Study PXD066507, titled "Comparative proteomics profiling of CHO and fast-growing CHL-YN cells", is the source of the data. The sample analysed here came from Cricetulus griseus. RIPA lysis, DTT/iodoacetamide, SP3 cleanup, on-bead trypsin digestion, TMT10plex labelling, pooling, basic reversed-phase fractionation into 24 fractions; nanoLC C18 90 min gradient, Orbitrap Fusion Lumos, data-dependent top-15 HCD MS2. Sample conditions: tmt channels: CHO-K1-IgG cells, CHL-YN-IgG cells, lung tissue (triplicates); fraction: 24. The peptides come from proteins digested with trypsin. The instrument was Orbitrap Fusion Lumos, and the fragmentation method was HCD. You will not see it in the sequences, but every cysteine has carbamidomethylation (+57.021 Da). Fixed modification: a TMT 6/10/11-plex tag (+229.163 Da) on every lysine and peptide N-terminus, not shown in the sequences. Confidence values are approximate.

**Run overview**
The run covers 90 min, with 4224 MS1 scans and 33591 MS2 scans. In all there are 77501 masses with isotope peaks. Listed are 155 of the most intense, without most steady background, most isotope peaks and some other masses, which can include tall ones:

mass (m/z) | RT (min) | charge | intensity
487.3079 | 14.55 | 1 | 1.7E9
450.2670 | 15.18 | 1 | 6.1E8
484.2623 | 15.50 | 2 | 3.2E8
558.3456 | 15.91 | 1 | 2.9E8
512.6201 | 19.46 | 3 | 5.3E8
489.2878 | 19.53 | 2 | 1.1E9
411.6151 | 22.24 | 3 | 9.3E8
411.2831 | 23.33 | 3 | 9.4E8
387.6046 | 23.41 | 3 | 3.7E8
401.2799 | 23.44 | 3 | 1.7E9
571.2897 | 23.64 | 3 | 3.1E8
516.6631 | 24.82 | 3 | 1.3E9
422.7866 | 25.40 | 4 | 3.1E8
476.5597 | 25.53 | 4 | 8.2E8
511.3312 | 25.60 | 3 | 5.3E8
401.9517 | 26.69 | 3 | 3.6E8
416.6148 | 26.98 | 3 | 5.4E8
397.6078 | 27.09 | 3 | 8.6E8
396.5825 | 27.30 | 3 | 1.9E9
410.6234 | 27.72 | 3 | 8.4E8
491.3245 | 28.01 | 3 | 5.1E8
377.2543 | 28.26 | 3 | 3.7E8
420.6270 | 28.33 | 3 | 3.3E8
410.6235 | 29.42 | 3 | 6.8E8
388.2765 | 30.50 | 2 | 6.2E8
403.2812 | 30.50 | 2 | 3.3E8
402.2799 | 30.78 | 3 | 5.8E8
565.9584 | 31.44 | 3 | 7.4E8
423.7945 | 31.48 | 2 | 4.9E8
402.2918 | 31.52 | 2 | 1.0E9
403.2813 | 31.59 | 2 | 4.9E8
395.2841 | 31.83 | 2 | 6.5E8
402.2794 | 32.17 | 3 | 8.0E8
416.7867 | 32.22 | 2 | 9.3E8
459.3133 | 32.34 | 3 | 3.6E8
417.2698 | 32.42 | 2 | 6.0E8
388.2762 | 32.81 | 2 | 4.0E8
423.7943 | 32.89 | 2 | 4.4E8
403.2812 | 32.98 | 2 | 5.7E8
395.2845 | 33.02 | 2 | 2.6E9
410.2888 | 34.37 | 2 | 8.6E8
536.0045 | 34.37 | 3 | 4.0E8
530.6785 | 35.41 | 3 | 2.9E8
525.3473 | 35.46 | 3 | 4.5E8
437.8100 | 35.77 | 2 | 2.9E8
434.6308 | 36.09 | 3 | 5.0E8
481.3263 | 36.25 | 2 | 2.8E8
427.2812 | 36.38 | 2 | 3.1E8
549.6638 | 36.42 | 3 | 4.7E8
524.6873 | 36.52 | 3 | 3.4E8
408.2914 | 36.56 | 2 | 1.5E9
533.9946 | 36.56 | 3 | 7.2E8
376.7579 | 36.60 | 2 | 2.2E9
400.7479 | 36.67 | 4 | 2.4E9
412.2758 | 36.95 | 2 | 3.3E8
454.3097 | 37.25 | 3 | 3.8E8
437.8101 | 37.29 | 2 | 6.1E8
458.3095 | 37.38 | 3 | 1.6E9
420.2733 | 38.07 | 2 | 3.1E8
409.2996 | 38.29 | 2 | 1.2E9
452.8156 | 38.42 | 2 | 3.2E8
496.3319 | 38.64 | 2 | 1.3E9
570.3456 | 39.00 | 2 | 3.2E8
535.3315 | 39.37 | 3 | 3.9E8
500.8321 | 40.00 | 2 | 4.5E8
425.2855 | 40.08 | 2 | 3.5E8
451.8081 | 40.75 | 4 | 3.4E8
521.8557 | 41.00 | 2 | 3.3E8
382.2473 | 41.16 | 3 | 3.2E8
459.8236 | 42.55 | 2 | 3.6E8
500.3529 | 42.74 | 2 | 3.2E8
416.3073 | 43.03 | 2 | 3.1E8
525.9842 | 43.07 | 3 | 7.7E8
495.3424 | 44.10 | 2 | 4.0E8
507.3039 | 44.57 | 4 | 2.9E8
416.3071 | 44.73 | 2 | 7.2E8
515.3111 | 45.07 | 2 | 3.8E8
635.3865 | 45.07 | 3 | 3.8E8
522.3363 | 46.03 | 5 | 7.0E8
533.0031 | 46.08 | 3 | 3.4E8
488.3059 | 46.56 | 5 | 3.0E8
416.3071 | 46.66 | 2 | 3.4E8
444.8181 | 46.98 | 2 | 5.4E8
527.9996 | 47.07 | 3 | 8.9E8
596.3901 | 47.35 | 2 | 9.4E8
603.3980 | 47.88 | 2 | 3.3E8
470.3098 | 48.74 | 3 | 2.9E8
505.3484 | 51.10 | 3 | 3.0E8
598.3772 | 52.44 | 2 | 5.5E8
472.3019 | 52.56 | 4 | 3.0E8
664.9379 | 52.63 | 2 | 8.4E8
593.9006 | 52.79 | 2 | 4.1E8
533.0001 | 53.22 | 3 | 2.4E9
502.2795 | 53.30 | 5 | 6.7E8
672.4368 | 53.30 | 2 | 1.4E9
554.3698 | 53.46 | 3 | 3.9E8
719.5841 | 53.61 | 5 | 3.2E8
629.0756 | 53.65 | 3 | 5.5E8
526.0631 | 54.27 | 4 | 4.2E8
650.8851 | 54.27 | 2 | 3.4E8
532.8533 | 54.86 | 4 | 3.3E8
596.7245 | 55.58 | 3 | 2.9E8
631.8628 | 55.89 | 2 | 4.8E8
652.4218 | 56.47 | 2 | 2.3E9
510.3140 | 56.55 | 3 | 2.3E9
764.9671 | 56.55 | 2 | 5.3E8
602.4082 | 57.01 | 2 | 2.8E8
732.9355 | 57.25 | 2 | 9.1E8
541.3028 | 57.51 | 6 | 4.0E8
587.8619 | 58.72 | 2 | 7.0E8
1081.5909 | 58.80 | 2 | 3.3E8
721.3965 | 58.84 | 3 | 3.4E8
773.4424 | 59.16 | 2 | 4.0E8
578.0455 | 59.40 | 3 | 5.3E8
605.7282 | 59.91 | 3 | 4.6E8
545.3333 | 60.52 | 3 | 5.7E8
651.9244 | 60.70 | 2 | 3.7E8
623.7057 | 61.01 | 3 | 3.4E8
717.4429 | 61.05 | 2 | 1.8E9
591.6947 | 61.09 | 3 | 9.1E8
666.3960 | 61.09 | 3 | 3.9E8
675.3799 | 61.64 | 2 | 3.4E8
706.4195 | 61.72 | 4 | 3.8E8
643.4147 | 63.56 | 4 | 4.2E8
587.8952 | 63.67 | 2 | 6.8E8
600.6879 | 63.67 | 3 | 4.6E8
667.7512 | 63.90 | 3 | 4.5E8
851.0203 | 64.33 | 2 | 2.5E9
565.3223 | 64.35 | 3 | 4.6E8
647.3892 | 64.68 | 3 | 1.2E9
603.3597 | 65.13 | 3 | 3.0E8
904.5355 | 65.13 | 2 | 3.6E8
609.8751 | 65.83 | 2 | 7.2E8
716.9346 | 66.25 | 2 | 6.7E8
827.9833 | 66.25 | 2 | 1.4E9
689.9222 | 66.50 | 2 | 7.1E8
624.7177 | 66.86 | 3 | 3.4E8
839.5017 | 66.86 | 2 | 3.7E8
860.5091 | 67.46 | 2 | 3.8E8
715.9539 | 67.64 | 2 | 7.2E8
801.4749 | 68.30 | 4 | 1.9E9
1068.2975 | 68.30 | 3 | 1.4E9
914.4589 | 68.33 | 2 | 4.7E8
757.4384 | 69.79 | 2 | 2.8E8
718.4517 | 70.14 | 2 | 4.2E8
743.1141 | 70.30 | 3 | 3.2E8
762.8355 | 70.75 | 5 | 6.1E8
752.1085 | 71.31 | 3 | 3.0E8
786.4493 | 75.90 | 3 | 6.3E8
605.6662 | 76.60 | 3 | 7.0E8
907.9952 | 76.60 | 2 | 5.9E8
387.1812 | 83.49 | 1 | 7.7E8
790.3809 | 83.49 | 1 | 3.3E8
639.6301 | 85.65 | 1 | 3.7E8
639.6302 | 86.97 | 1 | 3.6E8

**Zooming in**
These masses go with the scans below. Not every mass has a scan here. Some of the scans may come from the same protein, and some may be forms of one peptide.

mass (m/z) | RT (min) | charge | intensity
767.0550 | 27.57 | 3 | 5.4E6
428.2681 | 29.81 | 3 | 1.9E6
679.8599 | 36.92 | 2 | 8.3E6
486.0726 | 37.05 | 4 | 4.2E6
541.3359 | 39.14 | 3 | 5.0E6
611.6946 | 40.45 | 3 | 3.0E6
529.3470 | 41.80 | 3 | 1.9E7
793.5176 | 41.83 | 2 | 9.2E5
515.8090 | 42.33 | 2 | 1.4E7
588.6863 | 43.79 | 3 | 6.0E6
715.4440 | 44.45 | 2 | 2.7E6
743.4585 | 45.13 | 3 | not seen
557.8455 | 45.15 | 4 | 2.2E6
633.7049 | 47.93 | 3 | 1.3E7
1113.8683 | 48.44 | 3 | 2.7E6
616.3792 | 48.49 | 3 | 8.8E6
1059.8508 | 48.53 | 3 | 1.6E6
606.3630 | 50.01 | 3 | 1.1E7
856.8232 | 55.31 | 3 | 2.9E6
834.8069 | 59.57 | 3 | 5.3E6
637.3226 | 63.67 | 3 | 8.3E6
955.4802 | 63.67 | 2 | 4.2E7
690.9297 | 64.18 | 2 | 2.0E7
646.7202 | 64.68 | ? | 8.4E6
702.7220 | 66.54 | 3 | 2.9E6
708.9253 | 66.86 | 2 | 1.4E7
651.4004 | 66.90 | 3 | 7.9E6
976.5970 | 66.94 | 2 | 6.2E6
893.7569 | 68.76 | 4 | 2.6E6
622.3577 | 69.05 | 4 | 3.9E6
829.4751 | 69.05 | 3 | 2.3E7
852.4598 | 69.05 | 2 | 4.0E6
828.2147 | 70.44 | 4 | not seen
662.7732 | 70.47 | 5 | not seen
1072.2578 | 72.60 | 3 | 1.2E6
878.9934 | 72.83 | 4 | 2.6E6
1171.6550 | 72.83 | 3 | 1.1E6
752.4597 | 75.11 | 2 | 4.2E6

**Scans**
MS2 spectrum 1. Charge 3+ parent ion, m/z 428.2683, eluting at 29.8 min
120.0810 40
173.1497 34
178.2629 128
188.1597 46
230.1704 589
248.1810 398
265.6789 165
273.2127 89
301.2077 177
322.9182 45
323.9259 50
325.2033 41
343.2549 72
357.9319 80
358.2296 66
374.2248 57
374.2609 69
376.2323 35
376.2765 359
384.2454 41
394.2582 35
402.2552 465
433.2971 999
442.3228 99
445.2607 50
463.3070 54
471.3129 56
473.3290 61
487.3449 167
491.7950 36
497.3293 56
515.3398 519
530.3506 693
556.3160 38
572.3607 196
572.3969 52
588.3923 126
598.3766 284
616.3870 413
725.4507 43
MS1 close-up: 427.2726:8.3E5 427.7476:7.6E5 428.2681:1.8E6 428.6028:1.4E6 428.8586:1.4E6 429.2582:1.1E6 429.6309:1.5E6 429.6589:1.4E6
Labelled peaks:
230.1704 → cleaved tag
265.6789 → y3²⁺
273.2127 → a1
301.2077 → b1
374.2609 → a2
376.2765 → y1
384.2454 → b2-H2O
402.2552 → b2
433.2971 → y2
445.2607 → b7-H2O²⁺
487.3449 → a3
491.7950 → y7²⁺
497.3293 → b3-H2O
515.3398 → b3
530.3506 → y3
588.3923 → a4
598.3766 → b4-H2O
616.3870 → b4
Sequence: ATLTHPGK (0.99)

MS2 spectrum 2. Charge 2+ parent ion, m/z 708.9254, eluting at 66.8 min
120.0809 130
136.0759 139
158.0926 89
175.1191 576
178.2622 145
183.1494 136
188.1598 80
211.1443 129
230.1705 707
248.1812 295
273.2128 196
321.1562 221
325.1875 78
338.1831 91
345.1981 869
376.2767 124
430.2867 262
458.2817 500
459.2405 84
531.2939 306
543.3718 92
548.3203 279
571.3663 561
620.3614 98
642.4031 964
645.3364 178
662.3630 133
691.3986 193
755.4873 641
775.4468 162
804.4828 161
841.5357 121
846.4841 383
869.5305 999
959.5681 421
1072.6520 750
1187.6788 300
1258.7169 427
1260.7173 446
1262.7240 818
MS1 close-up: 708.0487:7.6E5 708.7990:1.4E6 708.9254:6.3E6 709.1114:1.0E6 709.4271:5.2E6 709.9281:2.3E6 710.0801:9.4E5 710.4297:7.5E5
Labelled peaks:
136.0759 → Y immonium
158.0926 → y1-NH3
175.1191 → y1
183.1494 → int PL-CO
211.1443 → int PL
230.1705 → cleaved tag
321.1562 → y2-NH3
325.1875 → int LNP
338.1831 → y2
345.1981 → b1
430.2867 → a2
458.2817 → b2
531.2939 → y4-NH3
543.3718 → a3
548.3203 → y4
571.3663 → b3
642.4031 → b4
645.3364 → y5-NH3
662.3630 → y5
755.4873 → b5
775.4468 → y6
841.5357 → a6
846.4841 → y7
869.5305 → b6
959.5681 → y8
1072.6520 → y9
Sequence: DIIALNPLYR (0.99)

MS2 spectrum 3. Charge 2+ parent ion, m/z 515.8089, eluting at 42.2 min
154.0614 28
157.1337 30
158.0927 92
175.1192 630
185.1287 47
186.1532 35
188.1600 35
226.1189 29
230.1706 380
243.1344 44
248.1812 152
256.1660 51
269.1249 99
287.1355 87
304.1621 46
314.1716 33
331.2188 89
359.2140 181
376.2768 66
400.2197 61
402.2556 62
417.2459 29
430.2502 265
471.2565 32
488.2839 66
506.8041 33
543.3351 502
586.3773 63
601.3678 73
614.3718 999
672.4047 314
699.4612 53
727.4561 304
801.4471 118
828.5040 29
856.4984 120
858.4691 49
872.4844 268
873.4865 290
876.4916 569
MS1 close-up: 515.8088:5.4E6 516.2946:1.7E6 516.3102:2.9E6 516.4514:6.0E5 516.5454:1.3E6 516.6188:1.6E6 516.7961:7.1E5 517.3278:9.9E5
Labelled peaks:
157.1337 → int AL-CO
158.0927 → y1-NH3
175.1192 → y1
185.1287 → int AL
230.1706 → cleaved tag
243.1344 → int LE
256.1660 → int ALA
287.1355 → y2-NH3
304.1621 → y2
314.1716 → int ALE
331.2188 → a1
359.2140 → b1
400.2197 → y3-NH3
402.2556 → a2
417.2459 → y3
430.2502 → b2
471.2565 → y4-NH3
488.2839 → y4
506.8041 → parent-H2O²⁺
543.3351 → b3
586.3773 → a4
601.3678 → y5
614.3718 → b4
672.4047 → y6
699.4612 → a5
727.4561 → b5
828.5040 → a6
856.4984 → b6
Sequence: EALALER (0.99)

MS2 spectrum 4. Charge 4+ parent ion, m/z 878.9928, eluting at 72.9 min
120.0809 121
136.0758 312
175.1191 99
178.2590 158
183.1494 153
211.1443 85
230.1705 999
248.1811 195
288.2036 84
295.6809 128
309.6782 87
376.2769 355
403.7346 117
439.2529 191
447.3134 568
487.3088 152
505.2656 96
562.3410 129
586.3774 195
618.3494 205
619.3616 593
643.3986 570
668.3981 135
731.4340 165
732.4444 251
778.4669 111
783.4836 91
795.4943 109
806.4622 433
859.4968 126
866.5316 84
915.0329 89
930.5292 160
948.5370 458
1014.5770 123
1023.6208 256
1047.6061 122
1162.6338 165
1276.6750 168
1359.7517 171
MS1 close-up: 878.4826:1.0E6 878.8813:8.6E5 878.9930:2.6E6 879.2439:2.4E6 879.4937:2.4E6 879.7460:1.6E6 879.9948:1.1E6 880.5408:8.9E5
Labelled peaks:
120.0809 → F immonium
136.0758 → Y immonium
183.1494 → int PI-CO
211.1443 → int PI
230.1705 → cleaved tag
376.2769 → y1
447.3134 → y2
487.3088 → b3
562.3410 → y3
586.3774 → b4
619.3616 → y4
643.3986 → b5
668.3981 → int FYK
732.4444 → y5
778.4669 → a6
806.4622 → b6
859.4968 → b7-H2O
930.5292 → b8-H2O
948.5370 → b8
1047.6061 → b9
1162.6338 → b10
1276.6750 → b11
1359.7517 → y11
Sequence: SLGVGYAAVDNPIFYKPNTAMLLGDAK (0.99)

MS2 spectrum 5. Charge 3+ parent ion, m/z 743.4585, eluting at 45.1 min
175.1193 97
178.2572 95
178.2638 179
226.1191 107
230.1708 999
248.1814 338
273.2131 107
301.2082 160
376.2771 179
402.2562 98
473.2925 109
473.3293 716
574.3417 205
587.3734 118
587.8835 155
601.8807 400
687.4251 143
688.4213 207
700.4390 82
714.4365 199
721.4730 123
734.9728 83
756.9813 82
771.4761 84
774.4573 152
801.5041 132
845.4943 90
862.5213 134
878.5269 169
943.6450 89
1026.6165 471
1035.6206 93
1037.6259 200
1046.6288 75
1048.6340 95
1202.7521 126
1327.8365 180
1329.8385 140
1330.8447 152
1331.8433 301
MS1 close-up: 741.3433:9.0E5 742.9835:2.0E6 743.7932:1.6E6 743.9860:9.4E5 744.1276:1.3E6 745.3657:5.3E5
Labelled peaks:
226.1191 → int PQ
230.1708 → cleaved tag
273.2131 → a1
301.2082 → b1
376.2771 → y1
402.2562 → b2
473.2925 → b3
473.3293 → y2
574.3417 → b4
587.3734 → y3
601.8807 → b8²⁺
687.4251 → b5
688.4213 → y4
714.4365 → b10²⁺
771.4761 → y10²⁺
774.4573 → b6
801.5041 → y5
845.4943 → b7
878.5269 → b13²⁺
1026.6165 → y7
1202.7521 → b8
Sequence: ATATISAKPQITNPK (0.99)

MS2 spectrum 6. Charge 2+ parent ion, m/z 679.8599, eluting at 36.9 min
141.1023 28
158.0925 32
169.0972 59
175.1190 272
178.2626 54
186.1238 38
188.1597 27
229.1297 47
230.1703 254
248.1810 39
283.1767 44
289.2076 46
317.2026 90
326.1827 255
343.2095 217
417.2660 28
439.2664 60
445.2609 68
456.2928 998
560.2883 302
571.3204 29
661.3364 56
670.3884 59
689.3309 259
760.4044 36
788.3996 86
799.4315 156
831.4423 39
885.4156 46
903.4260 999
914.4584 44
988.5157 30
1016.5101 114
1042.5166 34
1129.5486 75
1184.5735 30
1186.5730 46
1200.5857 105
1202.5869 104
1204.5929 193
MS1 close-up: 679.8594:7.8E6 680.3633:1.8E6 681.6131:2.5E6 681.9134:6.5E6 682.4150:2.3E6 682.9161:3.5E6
Labelled peaks:
141.1023 → int PA-CO
158.0925 → y1-NH3
169.0972 → int PA
175.1190 → y1
229.1297 → y2-NH3
230.1703 → cleaved tag
289.2076 → a1
317.2026 → b1
326.1827 → y3-NH3
343.2095 → y3
417.2660 → a2
439.2664 → y4-NH3
445.2609 → b2
456.2928 → y4
560.2883 → b3
571.3204 → y5
661.3364 → a4
670.3884 → y6
689.3309 → b4
760.4044 → a5
788.3996 → b5
799.4315 → y7
885.4156 → b6-H2O
903.4260 → b6
914.4584 → y8
988.5157 → a7
1016.5101 → b7
1042.5166 → y9
Sequence: SQDEVDIPAR (0.99)

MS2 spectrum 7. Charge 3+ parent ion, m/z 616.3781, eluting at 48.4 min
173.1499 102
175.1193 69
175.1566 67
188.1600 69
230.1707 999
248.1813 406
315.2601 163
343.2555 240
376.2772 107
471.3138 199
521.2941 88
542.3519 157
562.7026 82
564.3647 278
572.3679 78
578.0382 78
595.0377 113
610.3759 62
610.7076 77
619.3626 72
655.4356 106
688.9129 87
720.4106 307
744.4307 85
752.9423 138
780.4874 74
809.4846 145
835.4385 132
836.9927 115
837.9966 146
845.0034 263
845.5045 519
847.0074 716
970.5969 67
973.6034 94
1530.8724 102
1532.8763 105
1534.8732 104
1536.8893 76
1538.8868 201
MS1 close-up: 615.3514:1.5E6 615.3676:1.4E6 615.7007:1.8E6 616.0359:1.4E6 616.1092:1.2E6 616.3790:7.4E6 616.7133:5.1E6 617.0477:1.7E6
Labelled peaks:
230.1707 → cleaved tag
315.2601 → a1
343.2555 → b1
471.3138 → b2
542.3519 → b3
564.3647 → b6²⁺
610.3759 → parent-H2O³⁺
610.7076 → parent-NH3³⁺
619.3626 → y3
655.4356 → b4
688.9129 → y8²⁺
720.4106 → y4
744.4307 → y9-NH3²⁺
752.9423 → y9²⁺
835.4385 → y5
Sequence: LQALKDTKQD (0.99)

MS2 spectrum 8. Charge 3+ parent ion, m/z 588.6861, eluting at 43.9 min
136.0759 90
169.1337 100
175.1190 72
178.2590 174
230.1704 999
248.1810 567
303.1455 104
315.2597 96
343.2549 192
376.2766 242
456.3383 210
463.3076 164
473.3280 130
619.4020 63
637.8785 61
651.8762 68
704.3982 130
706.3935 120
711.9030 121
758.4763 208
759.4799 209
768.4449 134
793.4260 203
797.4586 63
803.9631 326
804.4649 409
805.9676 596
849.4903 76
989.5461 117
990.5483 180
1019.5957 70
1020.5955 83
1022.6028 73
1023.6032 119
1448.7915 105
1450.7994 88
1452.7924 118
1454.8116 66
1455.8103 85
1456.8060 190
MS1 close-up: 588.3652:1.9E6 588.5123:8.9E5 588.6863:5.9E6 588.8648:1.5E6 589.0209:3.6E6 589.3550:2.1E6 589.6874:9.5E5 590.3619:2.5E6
Labelled peaks:
136.0759 → Y immonium
230.1704 → cleaved tag
315.2597 → a1
343.2549 → b1
376.2766 → y1
456.3383 → b2
463.3076 → y2
619.4020 → b3
706.3935 → y5
758.4763 → b4-NH3
793.4260 → y6
989.5461 → y8
Sequence: IIYRPVSGGESK (0.99)

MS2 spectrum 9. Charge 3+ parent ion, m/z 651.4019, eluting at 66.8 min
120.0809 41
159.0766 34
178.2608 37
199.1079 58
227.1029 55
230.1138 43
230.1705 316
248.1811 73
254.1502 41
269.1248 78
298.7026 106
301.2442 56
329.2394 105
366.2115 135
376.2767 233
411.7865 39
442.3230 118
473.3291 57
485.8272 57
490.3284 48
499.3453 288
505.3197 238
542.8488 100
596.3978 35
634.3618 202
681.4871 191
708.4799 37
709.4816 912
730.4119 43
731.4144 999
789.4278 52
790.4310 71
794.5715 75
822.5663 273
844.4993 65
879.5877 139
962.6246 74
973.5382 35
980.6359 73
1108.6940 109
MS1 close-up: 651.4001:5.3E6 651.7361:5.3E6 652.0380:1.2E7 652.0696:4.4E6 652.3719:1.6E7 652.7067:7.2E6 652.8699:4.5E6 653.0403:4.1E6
Labelled peaks:
159.0766 → int GT
199.1079 → int PE-CO
227.1029 → int PE
230.1138 → int TQ
230.1705 → cleaved tag
301.2442 → a1
329.2394 → b1
366.2115 → y4²⁺
376.2767 → y1
442.3230 → b2
499.3453 → b3
505.3197 → y2
596.3978 → b4
634.3618 → y3
681.4871 → a5
709.4816 → b5
731.4144 → y4
794.5715 → a6
822.5663 → b6
844.4993 → y5
879.5877 → b7
962.6246 → b8-H2O
980.6359 → b8
1108.6940 → b9
Sequence: VLGPLIGTQIPEEK (0.99)

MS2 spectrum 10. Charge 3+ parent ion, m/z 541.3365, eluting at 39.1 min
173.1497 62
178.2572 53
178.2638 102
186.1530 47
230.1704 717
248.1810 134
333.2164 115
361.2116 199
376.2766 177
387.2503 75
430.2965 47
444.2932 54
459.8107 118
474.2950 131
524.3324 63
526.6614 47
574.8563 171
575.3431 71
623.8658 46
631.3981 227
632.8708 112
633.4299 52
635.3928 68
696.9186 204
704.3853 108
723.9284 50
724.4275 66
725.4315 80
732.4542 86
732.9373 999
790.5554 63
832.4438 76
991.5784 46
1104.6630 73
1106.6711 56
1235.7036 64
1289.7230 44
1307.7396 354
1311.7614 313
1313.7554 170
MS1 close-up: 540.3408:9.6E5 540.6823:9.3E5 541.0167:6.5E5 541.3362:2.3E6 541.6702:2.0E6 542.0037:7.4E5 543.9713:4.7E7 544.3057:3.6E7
Labelled peaks:
230.1704 → cleaved tag
333.2164 → a1
361.2116 → b1
376.2766 → y1
459.8107 → y4²⁺
474.2950 → b2
524.3324 → y5²⁺
574.8563 → y6²⁺
575.3431 → b3
623.8658 → b7²⁺
631.3981 → y7²⁺
704.3853 → b4
790.5554 → y3
832.4438 → b5
Sequence: MLTEQGKK (0.99)

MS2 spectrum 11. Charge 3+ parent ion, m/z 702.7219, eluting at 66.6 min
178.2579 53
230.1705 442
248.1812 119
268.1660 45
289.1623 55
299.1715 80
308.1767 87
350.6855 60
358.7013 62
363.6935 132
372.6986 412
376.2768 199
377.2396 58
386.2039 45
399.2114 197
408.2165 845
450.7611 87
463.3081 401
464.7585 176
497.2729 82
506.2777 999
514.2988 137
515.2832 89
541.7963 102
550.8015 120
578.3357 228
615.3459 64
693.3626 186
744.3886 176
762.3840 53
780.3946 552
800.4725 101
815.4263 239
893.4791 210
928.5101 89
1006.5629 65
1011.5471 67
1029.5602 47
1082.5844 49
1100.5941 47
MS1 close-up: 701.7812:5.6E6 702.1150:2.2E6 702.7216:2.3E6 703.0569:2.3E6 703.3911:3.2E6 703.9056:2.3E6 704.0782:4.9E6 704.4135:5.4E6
Labelled peaks:
230.1705 → cleaved tag
299.1715 → b3-H2O²⁺
308.1767 → b3²⁺
363.6935 → b4-H2O²⁺
372.6986 → b4²⁺
376.2768 → y1
377.2396 → b1
399.2114 → b5-H2O²⁺
408.2165 → b5²⁺
463.3081 → y2
464.7585 → b6²⁺
506.2777 → b7-H2O²⁺
514.2988 → b2
515.2832 → b7²⁺
541.7963 → b8-H2O²⁺
550.8015 → b8²⁺
578.3357 → y3
615.3459 → b3
693.3626 → y4
744.3886 → b4
762.3840 → y5-H2O
780.3946 → y5
815.4263 → b5
893.4791 → y6
928.5101 → b6
1006.5629 → y7
1011.5471 → b7-H2O
1029.5602 → b7
1082.5844 → b8-H2O
1100.5941 → b8
Sequence: FHTEALTALLSDDSK (0.99)

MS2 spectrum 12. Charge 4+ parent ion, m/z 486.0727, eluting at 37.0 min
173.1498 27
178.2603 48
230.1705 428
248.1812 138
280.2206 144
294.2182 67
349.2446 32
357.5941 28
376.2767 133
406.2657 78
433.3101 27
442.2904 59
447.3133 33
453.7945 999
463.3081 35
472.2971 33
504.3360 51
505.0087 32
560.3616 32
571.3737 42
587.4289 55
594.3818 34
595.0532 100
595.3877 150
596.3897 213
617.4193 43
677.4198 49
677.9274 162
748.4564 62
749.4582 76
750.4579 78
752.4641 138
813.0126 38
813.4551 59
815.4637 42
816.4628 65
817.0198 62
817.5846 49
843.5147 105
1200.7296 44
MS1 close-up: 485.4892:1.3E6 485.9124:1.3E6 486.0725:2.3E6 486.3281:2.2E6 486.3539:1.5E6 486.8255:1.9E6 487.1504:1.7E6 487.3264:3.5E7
Labelled peaks:
230.1705 → cleaved tag
294.2182 → b1²⁺
376.2767 → y1
442.2904 → b6³⁺
504.3360 → y2
587.4289 → b1
617.4193 → y3
677.9274 → y8²⁺
843.5147 → y5
Sequence: KPGKPEIQK (0.99)

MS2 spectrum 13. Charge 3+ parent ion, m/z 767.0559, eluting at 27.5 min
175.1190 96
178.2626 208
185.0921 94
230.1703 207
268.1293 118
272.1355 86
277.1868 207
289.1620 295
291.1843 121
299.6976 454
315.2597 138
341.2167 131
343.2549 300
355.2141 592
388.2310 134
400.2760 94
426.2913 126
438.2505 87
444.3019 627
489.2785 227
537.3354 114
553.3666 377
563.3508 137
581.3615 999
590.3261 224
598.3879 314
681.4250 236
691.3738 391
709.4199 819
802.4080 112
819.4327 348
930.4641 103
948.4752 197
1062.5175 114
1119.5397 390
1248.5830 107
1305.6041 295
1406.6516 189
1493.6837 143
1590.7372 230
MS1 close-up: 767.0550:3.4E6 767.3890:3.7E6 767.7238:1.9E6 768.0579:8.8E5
Labelled peaks:
175.1190 → y1
185.0921 → int PS
230.1703 → cleaved tag
272.1355 → y3-NH3
289.1620 → y3
291.1843 → b3²⁺
315.2597 → a1
343.2549 → b1
355.2141 → b4²⁺
388.2310 → y4
426.2913 → b2-H2O
438.2505 → b6-H2O²⁺
444.3019 → b2
489.2785 → y5
553.3666 → a3
563.3508 → b3-H2O
581.3615 → b3
590.3261 → y6
681.4250 → a4
691.3738 → y7
709.4199 → b4
802.4080 → y8-NH3
819.4327 → y8
930.4641 → y9-H2O
948.4752 → y9
1062.5175 → y10
1119.5397 → y11
1248.5830 → y12
1305.6041 → y13
1406.6516 → y14
1493.6837 → y15
1590.7372 → y16
Sequence: ITHQPSTGEGNEQTTTVGGR (0.99)

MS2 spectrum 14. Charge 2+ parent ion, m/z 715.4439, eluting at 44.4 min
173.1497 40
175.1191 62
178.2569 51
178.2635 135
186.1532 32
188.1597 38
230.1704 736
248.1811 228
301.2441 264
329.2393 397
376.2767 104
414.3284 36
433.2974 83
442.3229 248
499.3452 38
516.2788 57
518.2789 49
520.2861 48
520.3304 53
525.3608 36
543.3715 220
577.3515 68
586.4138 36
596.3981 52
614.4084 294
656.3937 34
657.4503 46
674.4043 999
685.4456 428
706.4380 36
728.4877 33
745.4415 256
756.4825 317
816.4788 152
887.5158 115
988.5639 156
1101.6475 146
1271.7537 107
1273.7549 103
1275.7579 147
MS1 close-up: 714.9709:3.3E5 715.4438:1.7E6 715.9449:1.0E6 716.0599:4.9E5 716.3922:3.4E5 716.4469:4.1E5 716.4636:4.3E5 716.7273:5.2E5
Labelled peaks:
230.1704 → cleaved tag
301.2441 → a1
329.2393 → b1
376.2767 → y1
414.3284 → a2
433.2974 → y2
442.3229 → b2
520.3304 → y3
525.3608 → b3-H2O
543.3715 → b3
577.3515 → y4
586.4138 → a4
596.3981 → b4-H2O
614.4084 → b4
656.3937 → y5-H2O
657.4503 → a5
674.4043 → y5
685.4456 → b5
706.4380 → parent-H2O²⁺
728.4877 → a6
745.4415 → y6
756.4825 → b6
816.4788 → y7
887.5158 → y8
988.5639 → y9
1101.6475 → y10
Sequence: VLTAAAPGSGK (0.99)

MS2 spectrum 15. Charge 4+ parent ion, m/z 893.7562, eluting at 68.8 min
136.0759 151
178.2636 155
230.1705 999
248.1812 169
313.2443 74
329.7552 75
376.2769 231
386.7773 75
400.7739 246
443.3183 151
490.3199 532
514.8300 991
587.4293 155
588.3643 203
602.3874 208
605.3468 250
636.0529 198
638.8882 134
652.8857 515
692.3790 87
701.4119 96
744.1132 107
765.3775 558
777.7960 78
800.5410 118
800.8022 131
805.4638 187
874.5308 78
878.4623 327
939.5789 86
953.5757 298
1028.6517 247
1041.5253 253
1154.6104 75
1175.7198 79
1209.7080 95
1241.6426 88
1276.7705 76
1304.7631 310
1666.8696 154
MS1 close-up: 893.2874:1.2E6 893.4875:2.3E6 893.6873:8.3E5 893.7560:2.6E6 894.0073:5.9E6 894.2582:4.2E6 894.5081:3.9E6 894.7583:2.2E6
Labelled peaks:
136.0759 → Y immonium
230.1705 → cleaved tag
376.2769 → y1
400.7739 → b3²⁺
490.3199 → y2
514.8300 → b5²⁺
587.4293 → b1
588.3643 → b6²⁺
602.3874 → int PFK
605.3468 → y3
636.0529 → b10³⁺
652.8857 → b7²⁺
701.4119 → b8²⁺
744.1132 → b13³⁺
765.3775 → y4
777.7960 → b14³⁺
800.5410 → b3
878.4623 → y5
953.5757 → b10²⁺
1028.6517 → b5
1041.5253 → y6
1154.6104 → y7
1175.7198 → b6
1209.7080 → b15²⁺
1241.6426 → y8
1276.7705 → a7
1304.7631 → b7
1666.8696 → y12
Sequence: KVNIDFEPFKPINTSLYLCDNK (0.99)

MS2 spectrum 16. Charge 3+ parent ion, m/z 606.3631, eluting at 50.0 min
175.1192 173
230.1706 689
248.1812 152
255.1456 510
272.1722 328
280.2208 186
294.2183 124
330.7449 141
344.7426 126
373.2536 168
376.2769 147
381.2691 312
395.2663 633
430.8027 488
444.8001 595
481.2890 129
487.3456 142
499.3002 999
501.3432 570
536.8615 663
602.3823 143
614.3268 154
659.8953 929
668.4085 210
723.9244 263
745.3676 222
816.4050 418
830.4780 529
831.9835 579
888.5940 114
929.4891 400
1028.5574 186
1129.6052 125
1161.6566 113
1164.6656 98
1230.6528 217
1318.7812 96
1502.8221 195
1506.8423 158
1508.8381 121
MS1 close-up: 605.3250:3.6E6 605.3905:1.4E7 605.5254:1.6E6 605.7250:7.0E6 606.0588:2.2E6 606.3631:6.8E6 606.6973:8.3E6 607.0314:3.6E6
Labelled peaks:
175.1192 → y1
230.1706 → cleaved tag
255.1456 → y2-NH3
272.1722 → y2
294.2183 → b1²⁺
344.7426 → b2²⁺
395.2663 → b3²⁺
444.8001 → b4²⁺
481.2890 → y4-H2O
499.3002 → y4
501.3432 → b5²⁺
536.8615 → b6²⁺
602.3823 → b7²⁺
614.3268 → y5
659.8953 → b8²⁺
723.9244 → b9²⁺
745.3676 → y6
816.4050 → y7
888.5940 → b4
929.4891 → y8
1028.5574 → y9
1129.6052 → y10
1230.6528 → y11
1318.7812 → b8
Sequence: KTTVLAMDQVPR (0.99)

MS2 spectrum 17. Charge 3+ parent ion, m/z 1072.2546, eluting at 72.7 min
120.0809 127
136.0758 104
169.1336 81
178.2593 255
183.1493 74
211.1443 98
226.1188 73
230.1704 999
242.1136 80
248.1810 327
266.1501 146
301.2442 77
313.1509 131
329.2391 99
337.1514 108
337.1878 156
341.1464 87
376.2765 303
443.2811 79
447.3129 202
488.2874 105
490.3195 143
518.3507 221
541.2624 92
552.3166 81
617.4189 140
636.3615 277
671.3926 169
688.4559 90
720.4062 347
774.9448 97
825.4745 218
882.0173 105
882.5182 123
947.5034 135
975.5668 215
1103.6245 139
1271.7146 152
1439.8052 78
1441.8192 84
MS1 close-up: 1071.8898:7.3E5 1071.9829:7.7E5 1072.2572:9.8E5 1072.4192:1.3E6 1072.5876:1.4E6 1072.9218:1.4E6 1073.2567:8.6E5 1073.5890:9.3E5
Against scan 15, the neutral mass is about 357.25 Da lighter. The peaks in common include scan 15's y1 and y2. Moved by the same mass, divided by the ion's charge: that scan's b3 to 443.2811 (b2 here), b5 to 671.3926 (b4 here), b7 to 947.5034 (b6 here), b10²⁺ to 774.9448 (b9²⁺ here).
Labelled peaks:
120.0809 → F immonium
136.0758 → Y immonium
230.1704 → cleaved tag
301.2442 → a1
329.2391 → b1
376.2765 → y1
443.2811 → b2
490.3195 → y2
671.3926 → b4
774.9448 → b9²⁺
947.5034 → b6
Sequence: VNIDFEPFKPINTSLYLCDNK (0.90)

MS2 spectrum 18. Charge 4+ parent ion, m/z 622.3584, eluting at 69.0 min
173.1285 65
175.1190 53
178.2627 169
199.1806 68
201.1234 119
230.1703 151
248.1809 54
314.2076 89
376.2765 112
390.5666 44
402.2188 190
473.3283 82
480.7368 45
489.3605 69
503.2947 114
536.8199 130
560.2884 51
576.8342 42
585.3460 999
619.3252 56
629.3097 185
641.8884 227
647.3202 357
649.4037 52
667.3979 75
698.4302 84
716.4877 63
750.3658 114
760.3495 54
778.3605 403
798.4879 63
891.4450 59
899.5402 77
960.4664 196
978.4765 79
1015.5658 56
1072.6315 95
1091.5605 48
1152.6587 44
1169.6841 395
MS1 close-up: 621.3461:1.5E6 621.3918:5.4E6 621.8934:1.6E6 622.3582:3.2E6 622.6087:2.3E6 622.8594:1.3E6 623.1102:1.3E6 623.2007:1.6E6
Labelled peaks:
173.1285 → int IS-CO
175.1190 → y1
201.1234 → int IS
230.1703 → cleaved tag
314.2076 → int ISL
390.5666 → y8³⁺
402.2188 → b2
503.2947 → y4
536.8199 → y7²⁺
560.2884 → b4
576.8342 → y8-NH3²⁺
585.3460 → y8²⁺
619.3252 → a5
629.3097 → b5-H2O
641.8884 → y9²⁺
647.3202 → b5
667.3979 → int PPKD
698.4302 → y10²⁺
750.3658 → a6
760.3495 → b6-H2O
778.3605 → b6
798.4879 → y12²⁺
891.4450 → b7
960.4664 → b8-H2O
978.4765 → b8
1072.6315 → y7
1091.5605 → b9
1152.6587 → y8-NH3
1169.6841 → y8
Sequence: GN(+0.98)GTSMISLIIPPKDQISR (0.98)

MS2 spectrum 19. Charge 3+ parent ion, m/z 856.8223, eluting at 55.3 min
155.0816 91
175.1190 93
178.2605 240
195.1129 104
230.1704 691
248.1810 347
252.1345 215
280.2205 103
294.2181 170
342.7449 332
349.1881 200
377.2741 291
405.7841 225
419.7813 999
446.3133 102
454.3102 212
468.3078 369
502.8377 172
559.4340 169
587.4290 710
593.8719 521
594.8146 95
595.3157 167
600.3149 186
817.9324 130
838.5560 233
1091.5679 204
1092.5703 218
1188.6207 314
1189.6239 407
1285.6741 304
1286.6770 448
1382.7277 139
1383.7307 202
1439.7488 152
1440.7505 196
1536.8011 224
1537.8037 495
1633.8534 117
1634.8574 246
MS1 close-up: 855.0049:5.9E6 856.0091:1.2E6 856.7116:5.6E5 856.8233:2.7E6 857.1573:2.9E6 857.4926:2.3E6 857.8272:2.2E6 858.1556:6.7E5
Labelled peaks:
155.0816 → int PG
175.1190 → y1
195.1129 → int PP
230.1704 → cleaved tag
252.1345 → int PPG
294.2181 → b1²⁺
342.7449 → b2²⁺
349.1881 → int PPGP
419.7813 → b4²⁺
468.3078 → b5²⁺
559.4340 → a1
587.4290 → b1
593.8719 → b8²⁺
594.8146 → y10²⁺
838.5560 → b4
1091.5679 → y9
1092.5703 → y9 iso1
1188.6207 → y10
1189.6239 → y10 iso1
1285.6741 → y11
1286.6770 → y11 iso1
1382.7277 → y12
1383.7307 → y12 iso1
1439.7488 → y13
1440.7505 → y13 iso1
1536.8011 → y14
1633.8534 → y15
Sequence: KPPGPPPGPPPPQVLQMYGR (0.99)

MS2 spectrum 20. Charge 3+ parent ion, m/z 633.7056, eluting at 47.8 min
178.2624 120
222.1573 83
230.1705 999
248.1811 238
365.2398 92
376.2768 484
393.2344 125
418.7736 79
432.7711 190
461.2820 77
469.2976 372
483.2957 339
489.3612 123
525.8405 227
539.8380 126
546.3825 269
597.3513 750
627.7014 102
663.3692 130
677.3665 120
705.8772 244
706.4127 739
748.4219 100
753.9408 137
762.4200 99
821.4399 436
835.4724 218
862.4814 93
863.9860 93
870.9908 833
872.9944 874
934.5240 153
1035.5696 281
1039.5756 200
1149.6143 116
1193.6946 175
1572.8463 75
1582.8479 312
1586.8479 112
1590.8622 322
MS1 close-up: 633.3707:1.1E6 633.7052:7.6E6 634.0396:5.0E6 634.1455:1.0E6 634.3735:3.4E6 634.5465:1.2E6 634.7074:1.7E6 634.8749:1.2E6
Labelled peaks:
230.1705 → cleaved tag
365.2398 → a1
376.2768 → y1
393.2344 → b1
432.7711 → b3²⁺
483.2957 → b4²⁺
489.3612 → y2
539.8380 → b5²⁺
546.3825 → y3
597.3513 → b6²⁺
627.7014 → parent-H2O³⁺
677.3665 → b7²⁺
705.8772 → b8²⁺
706.4127 → y4
753.9408 → y9²⁺
762.4200 → b9²⁺
821.4399 → y5
934.5240 → y6
1035.5696 → y7
1149.6143 → y8
1193.6946 → b6
Sequence: YKNTLDCGLK (0.99)

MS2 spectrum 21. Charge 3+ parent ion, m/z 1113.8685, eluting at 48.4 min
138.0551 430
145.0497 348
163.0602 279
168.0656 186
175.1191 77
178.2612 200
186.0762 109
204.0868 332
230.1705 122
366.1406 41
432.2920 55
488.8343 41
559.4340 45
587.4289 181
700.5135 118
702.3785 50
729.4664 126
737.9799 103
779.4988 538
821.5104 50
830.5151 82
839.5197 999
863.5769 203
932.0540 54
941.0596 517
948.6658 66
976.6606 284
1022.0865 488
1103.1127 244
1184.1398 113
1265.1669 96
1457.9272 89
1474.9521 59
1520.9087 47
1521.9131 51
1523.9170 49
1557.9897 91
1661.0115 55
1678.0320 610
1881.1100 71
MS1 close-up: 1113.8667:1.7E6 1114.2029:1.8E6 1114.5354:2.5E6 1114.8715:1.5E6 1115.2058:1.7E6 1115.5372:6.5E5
Labelled peaks:
138.0551 → ox HexNAc fragment
168.0656 → ox HexNAc-2H2O
175.1191 → y1
186.0762 → ox HexNAc-H2O
204.0868 → ox HexNAc
230.1705 → cleaved tag
366.1406 → ox HexHexNAc
432.2920 → b3²⁺
488.8343 → b4²⁺
559.4340 → a1
587.4289 → b1
700.5135 → b2
737.9799 → Y0²⁺
839.5197 → Y1²⁺
863.5769 → b3
941.0596 → Y2²⁺
948.6658 → a4
976.6606 → b4
1022.0865 → Y3²⁺
1103.1127 → Y4²⁺
1184.1398 → Y5²⁺
1474.9521 → Y0
1678.0320 → Y1
1881.1100 → Y2
Sequence: KIYIPLN(+1864.63)R (0.90)

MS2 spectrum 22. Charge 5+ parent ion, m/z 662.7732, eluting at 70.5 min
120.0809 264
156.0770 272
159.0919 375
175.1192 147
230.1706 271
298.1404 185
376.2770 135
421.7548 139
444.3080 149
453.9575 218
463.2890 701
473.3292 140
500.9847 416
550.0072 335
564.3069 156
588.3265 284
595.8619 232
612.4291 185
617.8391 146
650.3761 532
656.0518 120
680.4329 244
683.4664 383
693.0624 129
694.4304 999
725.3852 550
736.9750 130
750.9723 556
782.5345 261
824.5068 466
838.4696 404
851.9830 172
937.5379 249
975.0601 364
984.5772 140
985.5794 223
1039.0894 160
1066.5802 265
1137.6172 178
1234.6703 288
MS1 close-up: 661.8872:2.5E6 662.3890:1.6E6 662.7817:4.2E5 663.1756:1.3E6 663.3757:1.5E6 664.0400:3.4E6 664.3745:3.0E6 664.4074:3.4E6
Labelled peaks:
230.1706 → cleaved tag
376.2770 → y1
444.3080 → y4²⁺
473.3292 → y2
595.8619 → y7²⁺
612.4291 → b4
683.4664 → b5
782.5345 → b6
851.9830 → y12²⁺
Sequence: GVLIAVLDTGVDPGAPGMQVTSDGKPK (0.90)

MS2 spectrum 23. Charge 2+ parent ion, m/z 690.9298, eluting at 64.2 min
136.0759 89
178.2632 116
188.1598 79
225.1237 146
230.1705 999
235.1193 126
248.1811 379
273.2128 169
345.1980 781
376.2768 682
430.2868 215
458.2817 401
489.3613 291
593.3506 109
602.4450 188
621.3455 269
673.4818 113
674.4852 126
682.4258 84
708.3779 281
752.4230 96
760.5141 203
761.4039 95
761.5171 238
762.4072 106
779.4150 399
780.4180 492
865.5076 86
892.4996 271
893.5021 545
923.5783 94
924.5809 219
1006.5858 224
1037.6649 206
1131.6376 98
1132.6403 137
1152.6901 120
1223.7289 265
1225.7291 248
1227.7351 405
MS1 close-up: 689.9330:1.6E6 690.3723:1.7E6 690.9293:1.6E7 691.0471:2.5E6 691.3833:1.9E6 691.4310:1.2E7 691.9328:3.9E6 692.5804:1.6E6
Labelled peaks:
136.0759 → Y immonium
230.1705 → cleaved tag
345.1980 → b1
376.2768 → y1
430.2868 → a2
458.2817 → b2
489.3613 → y2
593.3506 → a3
602.4450 → y3
621.3455 → b3
673.4818 → y4
708.3779 → b4
760.5141 → y5
761.4039 → b5-H2O
779.4150 → b5
892.4996 → b6
923.5783 → y6
Sequence: DLYSALIK (0.99)

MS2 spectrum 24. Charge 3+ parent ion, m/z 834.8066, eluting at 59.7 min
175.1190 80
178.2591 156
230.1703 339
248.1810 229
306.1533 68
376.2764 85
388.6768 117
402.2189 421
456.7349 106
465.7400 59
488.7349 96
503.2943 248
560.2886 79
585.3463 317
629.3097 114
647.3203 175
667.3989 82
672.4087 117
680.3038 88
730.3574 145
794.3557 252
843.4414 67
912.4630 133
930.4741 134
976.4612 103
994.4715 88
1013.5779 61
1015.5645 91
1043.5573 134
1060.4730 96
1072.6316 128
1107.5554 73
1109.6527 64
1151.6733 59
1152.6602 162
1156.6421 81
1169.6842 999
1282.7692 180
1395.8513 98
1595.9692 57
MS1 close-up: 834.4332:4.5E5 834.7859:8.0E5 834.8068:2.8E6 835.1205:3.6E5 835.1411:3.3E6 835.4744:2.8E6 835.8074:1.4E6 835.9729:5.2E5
Relative to scan 18, this peptide measures about 15.99 Da heavier. The peaks in common include scan 18's b2, b4, b5, y1, y4, y7, y8 and y8²⁺. Moved by the same mass: that scan's b6 to 794.3557, b8 to 994.4715, b9 to 1107.5554.
Labelled peaks:
175.1190 → y1
230.1703 → cleaved tag
402.2189 → b2
503.2943 → y4
560.2886 → b4
585.3463 → y8²⁺
629.3097 → b5-H2O
647.3203 → b5
667.3989 → int PPKD
730.3574 → b6-CH4SO
794.3557 → b6
843.4414 → b7-CH4SO
930.4741 → b8-CH4SO
976.4612 → b8-H2O
994.4715 → b8
1013.5779 → y16-H2O²⁺
1043.5573 → b9-CH4SO
1072.6316 → y7
1107.5554 → b9
1151.6733 → y8-H2O
1152.6602 → y8-NH3
1156.6421 → b10-CH4SO
1169.6842 → y8
1282.7692 → y9
1395.8513 → y10
1595.9692 → y12
Sequence: GN(+0.98)GTSM(+15.99)ISLIIPPKDQISR (0.98)

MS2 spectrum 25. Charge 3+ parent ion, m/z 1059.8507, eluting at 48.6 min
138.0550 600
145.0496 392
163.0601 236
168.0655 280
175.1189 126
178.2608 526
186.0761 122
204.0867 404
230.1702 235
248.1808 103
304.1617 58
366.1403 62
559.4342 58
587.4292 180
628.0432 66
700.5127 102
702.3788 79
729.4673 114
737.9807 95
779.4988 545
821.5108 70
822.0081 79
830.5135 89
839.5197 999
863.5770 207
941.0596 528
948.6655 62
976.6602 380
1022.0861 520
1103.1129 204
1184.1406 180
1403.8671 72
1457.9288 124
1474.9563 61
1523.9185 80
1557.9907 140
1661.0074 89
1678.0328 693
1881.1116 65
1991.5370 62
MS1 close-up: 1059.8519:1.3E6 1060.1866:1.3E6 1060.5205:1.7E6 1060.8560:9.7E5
Labelled peaks:
138.0550 → ox HexNAc fragment
168.0655 → ox HexNAc-2H2O
175.1189 → y1
186.0761 → ox HexNAc-H2O
204.0867 → ox HexNAc
230.1702 → cleaved tag
366.1403 → ox HexHexNAc
559.4342 → a1
587.4292 → b1
700.5127 → b2
737.9807 → Y0²⁺
839.5197 → Y1²⁺
863.5770 → b3
941.0596 → Y2²⁺
948.6655 → a4
976.6602 → b4
1022.0861 → Y3²⁺
1103.1129 → Y4²⁺
1184.1406 → Y5²⁺
1474.9563 → Y0
1678.0328 → Y1
1881.1116 → Y2
Sequence: KIYIPLN(+1702.58)R (0.90)

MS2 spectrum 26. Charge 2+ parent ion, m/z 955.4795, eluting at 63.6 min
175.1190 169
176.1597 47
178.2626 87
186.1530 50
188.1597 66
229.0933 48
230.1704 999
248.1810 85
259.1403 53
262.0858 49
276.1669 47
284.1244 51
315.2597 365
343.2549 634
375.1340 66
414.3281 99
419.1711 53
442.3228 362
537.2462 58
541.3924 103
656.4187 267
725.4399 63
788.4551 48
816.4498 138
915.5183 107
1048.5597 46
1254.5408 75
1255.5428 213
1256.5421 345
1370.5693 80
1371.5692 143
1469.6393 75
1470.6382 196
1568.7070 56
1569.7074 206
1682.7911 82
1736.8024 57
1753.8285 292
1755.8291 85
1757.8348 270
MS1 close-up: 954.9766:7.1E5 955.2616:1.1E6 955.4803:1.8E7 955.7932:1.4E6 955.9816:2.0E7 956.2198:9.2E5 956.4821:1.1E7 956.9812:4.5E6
Labelled peaks:
175.1190 → y1
230.1704 → cleaved tag
259.1403 → y2-NH3
276.1669 → y2
315.2597 → a1
343.2549 → b1
375.1340 → int VDC
414.3281 → a2
419.1711 → y3-NH3
442.3228 → b2
537.2462 → y4
541.3924 → b3
656.4187 → b4
788.4551 → a5
816.4498 → b5
915.5183 → b6
1254.5408 → y10
Sequence: LVVDCVMNNVTCTR (0.99)

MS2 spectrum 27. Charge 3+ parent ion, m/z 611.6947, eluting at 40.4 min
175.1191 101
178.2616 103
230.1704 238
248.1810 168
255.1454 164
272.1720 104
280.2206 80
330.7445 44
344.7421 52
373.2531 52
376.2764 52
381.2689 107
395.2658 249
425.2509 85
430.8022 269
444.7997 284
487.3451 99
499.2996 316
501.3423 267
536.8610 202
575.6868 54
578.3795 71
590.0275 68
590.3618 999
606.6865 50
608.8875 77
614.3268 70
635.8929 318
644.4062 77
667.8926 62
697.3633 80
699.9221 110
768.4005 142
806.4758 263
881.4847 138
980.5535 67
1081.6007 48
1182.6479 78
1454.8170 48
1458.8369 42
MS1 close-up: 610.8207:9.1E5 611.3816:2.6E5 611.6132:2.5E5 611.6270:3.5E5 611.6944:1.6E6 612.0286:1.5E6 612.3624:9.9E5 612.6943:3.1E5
Against scan 16, the neutral mass is about 15.99 Da heavier. Shared peaks include scan 16's b3²⁺, b4²⁺, b5²⁺, b6²⁺, y1, y2, y4 and y5. Moved by the same mass, divided by the ion's charge: scan 16's b8²⁺ to 667.8926.
Labelled peaks:
175.1191 → y1
230.1704 → cleaved tag
255.1454 → y2-NH3
272.1720 → y2
344.7421 → b2²⁺
395.2658 → b3²⁺
444.7997 → b4²⁺
499.2996 → y4
501.3423 → b5²⁺
536.8610 → b6²⁺
590.3618 → parent-CH4SO³⁺
614.3268 → y5
667.8926 → b8²⁺
697.3633 → y6-CH4SO
768.4005 → y7-CH4SO
881.4847 → y8-CH4SO
980.5535 → y9-CH4SO
1081.6007 → y10-CH4SO
1182.6479 → y11-CH4SO
Sequence: KTTVLAM(+15.99)DQVPR (0.99)

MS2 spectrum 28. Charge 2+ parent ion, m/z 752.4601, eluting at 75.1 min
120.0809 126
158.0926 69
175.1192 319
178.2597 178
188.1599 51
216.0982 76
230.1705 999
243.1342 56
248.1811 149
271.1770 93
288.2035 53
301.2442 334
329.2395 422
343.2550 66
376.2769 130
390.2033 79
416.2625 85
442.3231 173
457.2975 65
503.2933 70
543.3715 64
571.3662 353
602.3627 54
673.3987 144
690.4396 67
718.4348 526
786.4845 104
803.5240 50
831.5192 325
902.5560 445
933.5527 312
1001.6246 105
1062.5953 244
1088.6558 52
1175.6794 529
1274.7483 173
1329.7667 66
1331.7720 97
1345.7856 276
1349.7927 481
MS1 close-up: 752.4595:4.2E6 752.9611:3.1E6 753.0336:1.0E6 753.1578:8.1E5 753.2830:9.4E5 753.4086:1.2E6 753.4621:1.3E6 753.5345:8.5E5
Labelled peaks:
120.0809 → F immonium
158.0926 → y1-NH3
175.1192 → y1
216.0982 → int SQ
230.1705 → cleaved tag
243.1342 → int LE
271.1770 → y2-NH3
288.2035 → y2
301.2442 → a1
329.2395 → b1
390.2033 → int LEF
416.2625 → y3
442.3231 → b2
503.2933 → y4
543.3715 → a3
571.3662 → b3
602.3627 → y5
673.3987 → y6
690.4396 → a4
718.4348 → b4
786.4845 → y7
803.5240 → a5
831.5192 → b5
902.5560 → b6
933.5527 → y8
1001.6246 → b7
1062.5953 → y9
1088.6558 → b8
1175.6794 → y10
Sequence: VLEFIAVSQLR (0.99)

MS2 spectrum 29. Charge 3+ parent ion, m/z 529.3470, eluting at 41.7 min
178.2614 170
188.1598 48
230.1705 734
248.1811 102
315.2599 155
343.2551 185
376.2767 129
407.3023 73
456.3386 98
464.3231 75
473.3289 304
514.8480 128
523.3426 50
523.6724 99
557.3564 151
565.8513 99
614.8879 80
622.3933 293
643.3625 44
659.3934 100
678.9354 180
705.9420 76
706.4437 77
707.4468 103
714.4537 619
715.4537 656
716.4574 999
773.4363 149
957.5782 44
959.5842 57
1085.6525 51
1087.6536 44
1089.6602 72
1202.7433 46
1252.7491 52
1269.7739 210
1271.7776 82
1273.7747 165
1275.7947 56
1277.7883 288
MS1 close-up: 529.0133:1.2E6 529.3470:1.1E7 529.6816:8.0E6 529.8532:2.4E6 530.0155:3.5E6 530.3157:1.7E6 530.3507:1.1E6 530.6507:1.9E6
Labelled peaks:
230.1705 → cleaved tag
315.2599 → a1
343.2551 → b1
376.2767 → y1
407.3023 → b3²⁺
456.3386 → b2
464.3231 → b4²⁺
473.3289 → y2
523.3426 → parent-H2O³⁺
523.6724 → parent-NH3³⁺
557.3564 → b6²⁺
565.8513 → y6²⁺
622.3933 → y7²⁺
659.3934 → y4
773.4363 → y5
Sequence: ILKNEGPK (0.99)

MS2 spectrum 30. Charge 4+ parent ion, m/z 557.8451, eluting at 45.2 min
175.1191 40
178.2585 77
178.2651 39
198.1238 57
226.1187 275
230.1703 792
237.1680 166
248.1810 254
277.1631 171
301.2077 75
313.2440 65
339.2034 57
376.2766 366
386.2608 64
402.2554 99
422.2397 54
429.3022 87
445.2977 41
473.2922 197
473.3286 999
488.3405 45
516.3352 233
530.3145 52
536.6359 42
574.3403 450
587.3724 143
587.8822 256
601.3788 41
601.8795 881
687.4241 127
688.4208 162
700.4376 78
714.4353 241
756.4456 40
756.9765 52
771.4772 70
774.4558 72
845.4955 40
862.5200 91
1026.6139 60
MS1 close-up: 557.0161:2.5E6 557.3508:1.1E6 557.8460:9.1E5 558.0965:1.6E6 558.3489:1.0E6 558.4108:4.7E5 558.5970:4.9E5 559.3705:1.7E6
Same neutral mass as scan 5, in a different charge state and at about the same time. Shared peaks include that scan's b8²⁺, b10²⁺, y1, y2, y3, y4, y7 and y10²⁺.
Labelled peaks:
198.1238 → int PQ-CO
226.1187 → int PQ
230.1703 → cleaved tag
237.1680 → y2²⁺
301.2077 → b1
339.2034 → int PQI
376.2766 → y1
402.2554 → b2
429.3022 → int AK
445.2977 → a3
473.2922 → b3
473.3286 → y2
516.3352 → int SAK
574.3403 → b4
587.3724 → y3
601.8795 → b8²⁺
687.4241 → b5
688.4208 → y4
714.4353 → b10²⁺
756.4456 → b6-H2O
771.4772 → y10²⁺
774.4558 → b6
845.4955 → b7
1026.6139 → y7
Sequence: ATATISAKPQITNPK (0.99)

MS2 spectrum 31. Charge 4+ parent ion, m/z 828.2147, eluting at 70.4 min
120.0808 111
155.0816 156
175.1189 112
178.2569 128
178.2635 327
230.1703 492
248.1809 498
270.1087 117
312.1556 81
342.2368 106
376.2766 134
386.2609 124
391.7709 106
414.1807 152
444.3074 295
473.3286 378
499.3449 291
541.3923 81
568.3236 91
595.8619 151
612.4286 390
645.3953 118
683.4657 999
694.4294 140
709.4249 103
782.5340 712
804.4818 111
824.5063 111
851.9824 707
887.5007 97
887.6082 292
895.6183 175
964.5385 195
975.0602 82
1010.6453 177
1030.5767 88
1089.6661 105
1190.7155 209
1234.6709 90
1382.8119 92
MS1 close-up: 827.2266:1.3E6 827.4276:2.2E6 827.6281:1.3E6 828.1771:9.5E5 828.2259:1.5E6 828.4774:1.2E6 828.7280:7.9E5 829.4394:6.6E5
The same neutral mass as scan 22, at another charge and at about the same time. The peaks in common include scan 22's b4, b5, b6, y1, y2, y4²⁺, y7²⁺ and y12²⁺.
Labelled peaks:
155.0816 → int PG
230.1703 → cleaved tag
270.1087 → int DPG
312.1556 → int VDP
376.2766 → y1
386.2609 → b2
414.1807 → int PGMQ
444.3074 → y4²⁺
473.3286 → y2
499.3449 → b3
568.3236 → y12³⁺
595.8619 → y7²⁺
612.4286 → b4
645.3953 → y8²⁺
683.4657 → b5
709.4249 → y9²⁺
782.5340 → b6
851.9824 → y12²⁺
887.5007 → y13²⁺
887.6082 → y4
895.6183 → b7
964.5385 → y15²⁺
1010.6453 → b8
1089.6661 → y6
1190.7155 → y7
1382.8119 → b12
Sequence: GVLIAVLDTGVDPGAPGMQVTSDGKPK (0.90)

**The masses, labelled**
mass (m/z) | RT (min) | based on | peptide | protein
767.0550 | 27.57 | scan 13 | ITHQPSTGEGNEQTTTVGGR | Collagen alpha-1(XII) chain (A0A061I412)
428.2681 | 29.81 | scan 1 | ATLTHPGK | Slc25a1
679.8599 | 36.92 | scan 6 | SQDEVDIPAR | Collagen alpha-1(XII) chain (A0A061I412)
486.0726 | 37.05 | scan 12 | KPGKPEIQK | Collagen alpha-1(XII) chain (A0A061I412)
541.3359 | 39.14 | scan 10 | MLTEQGKK | NAD(P) transhydrogenase, mitochondrial (A0A8C2MVI4)
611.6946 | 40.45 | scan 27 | KTTVLAM(+15.99)DQVPR | NAD(P) transhydrogenase, mitochondrial (A0A8C2MVI4)
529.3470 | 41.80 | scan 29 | ILKNEGPK | Slc25a1
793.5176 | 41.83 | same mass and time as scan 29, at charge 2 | ILKNEGPK | Slc25a1
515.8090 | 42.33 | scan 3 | EALALER | Lonp1
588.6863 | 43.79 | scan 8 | IIYRPVSGGESK | Collagen alpha-1(XII) chain (A0A061I412)
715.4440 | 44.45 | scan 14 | VLTAAAPGSGK | Slc25a1
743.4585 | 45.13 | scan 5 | ATATISAKPQITNPK | Wbp11
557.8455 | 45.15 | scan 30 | ATATISAKPQITNPK | Wbp11
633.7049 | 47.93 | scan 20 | YKNTLDCGLK | Slc25a1
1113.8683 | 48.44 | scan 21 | KIYIPLN(+1864.63)R | Ncstn
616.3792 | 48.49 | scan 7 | LQALKDTKQD | Zmpste24
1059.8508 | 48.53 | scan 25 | KIYIPLN(+1702.58)R | Ncstn
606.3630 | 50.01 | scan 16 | KTTVLAMDQVPR | NAD(P) transhydrogenase, mitochondrial (A0A8C2MVI4)
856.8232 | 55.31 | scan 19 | KPPGPPPGPPPPQVLQMYGR | Wbp11
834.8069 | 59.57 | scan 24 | GN(+0.98)GTSM(+15.99)ISLIIPPKDQISR | Etf1
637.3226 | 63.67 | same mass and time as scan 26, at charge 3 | LVVDCVMNNVTCTR | Fabp5
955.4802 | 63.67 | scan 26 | LVVDCVMNNVTCTR | Fabp5
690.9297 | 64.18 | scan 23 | DLYSALIK | Zmpste24
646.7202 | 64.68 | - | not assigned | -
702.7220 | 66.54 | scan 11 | FHTEALTALLSDDSK | Etf1
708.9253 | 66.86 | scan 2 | DIIALNPLYR | Lonp1
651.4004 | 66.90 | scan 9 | VLGPLIGTQIPEEK | Glutathione S-transferase theta-2 (G3HY07)
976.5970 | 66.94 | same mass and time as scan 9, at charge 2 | VLGPLIGTQIPEEK | Glutathione S-transferase theta-2 (G3HY07)
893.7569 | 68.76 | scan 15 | KVNIDFEPFKPINTSLYLCDNK | Etf1
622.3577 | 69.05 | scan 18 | GN(+0.98)GTSMISLIIPPKDQISR | Etf1
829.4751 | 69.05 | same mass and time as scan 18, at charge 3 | GN(+0.98)GTSMISLIIPPKDQISR | Etf1
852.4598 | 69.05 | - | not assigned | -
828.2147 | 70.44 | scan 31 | GVLIAVLDTGVDPGAPGMQVTSDGKPK | Tpp2
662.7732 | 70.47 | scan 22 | GVLIAVLDTGVDPGAPGMQVTSDGKPK | Tpp2
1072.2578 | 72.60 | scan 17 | VNIDFEPFKPINTSLYLCDNK | Etf1
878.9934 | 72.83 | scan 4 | SLGVGYAAVDNPIFYKPNTAMLLGDAK | NAD(P) transhydrogenase, mitochondrial (A0A8C2MVI4)
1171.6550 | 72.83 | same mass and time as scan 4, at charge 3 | SLGVGYAAVDNPIFYKPNTAMLLGDAK | NAD(P) transhydrogenase, mitochondrial (A0A8C2MVI4)
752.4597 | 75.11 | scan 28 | VLEFIAVSQLR | Lonp1

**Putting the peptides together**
- Scans 1, 14, 20 and 29: 4 peptides of Tricarboxylate transport protein, mitochondrial (Slc25a1, A0A8C2N1N5). These scans cover residues 9-27 and 256-273 of its 311 residues.
- Scans 2, 3 and 28: 3 peptides of Lon protease homolog, mitochondrial (Lonp1, A0A9J7G0I4). These scans cover residues 302-311, 501-511 and 954-960 of its 960 residues.
- Scans 4, 10, 16 and 27: 3 peptides of NAD(P) transhydrogenase, mitochondrial (LOC100766566, A0A8C2MVI4). These scans cover residues 171-182, 950-957 and 1044-1070 of its 1086 residues.
- Scans 5, 19 and 30: 2 peptides of WW domain-binding protein 11 (Wbp11, A0A061HVU3). These scans cover residues 198-217 and 558-572 of its 641 residues.
- Scans 6, 8, 12 and 13: 4 peptides of Collagen alpha-1(XII) chain (H671_4g11986, A0A061I412). These scans cover residues 124-132, 253-262, 755-766 and 1868-1887 of its 3201 residues.
- Scans 7 and 23: 2 peptides of CAAX prenyl protease (Zmpste24, G3HCM4). These scans cover residues 430-437 and 466-475 of its 475 residues.
- Scans 11, 15, 17, 18 and 24: 4 peptides of Eukaryotic peptide chain release factor subunit 1 (Etf1, A0A9J7FC62). These scans cover residues 29-47 and 109-145 of its 437 residues.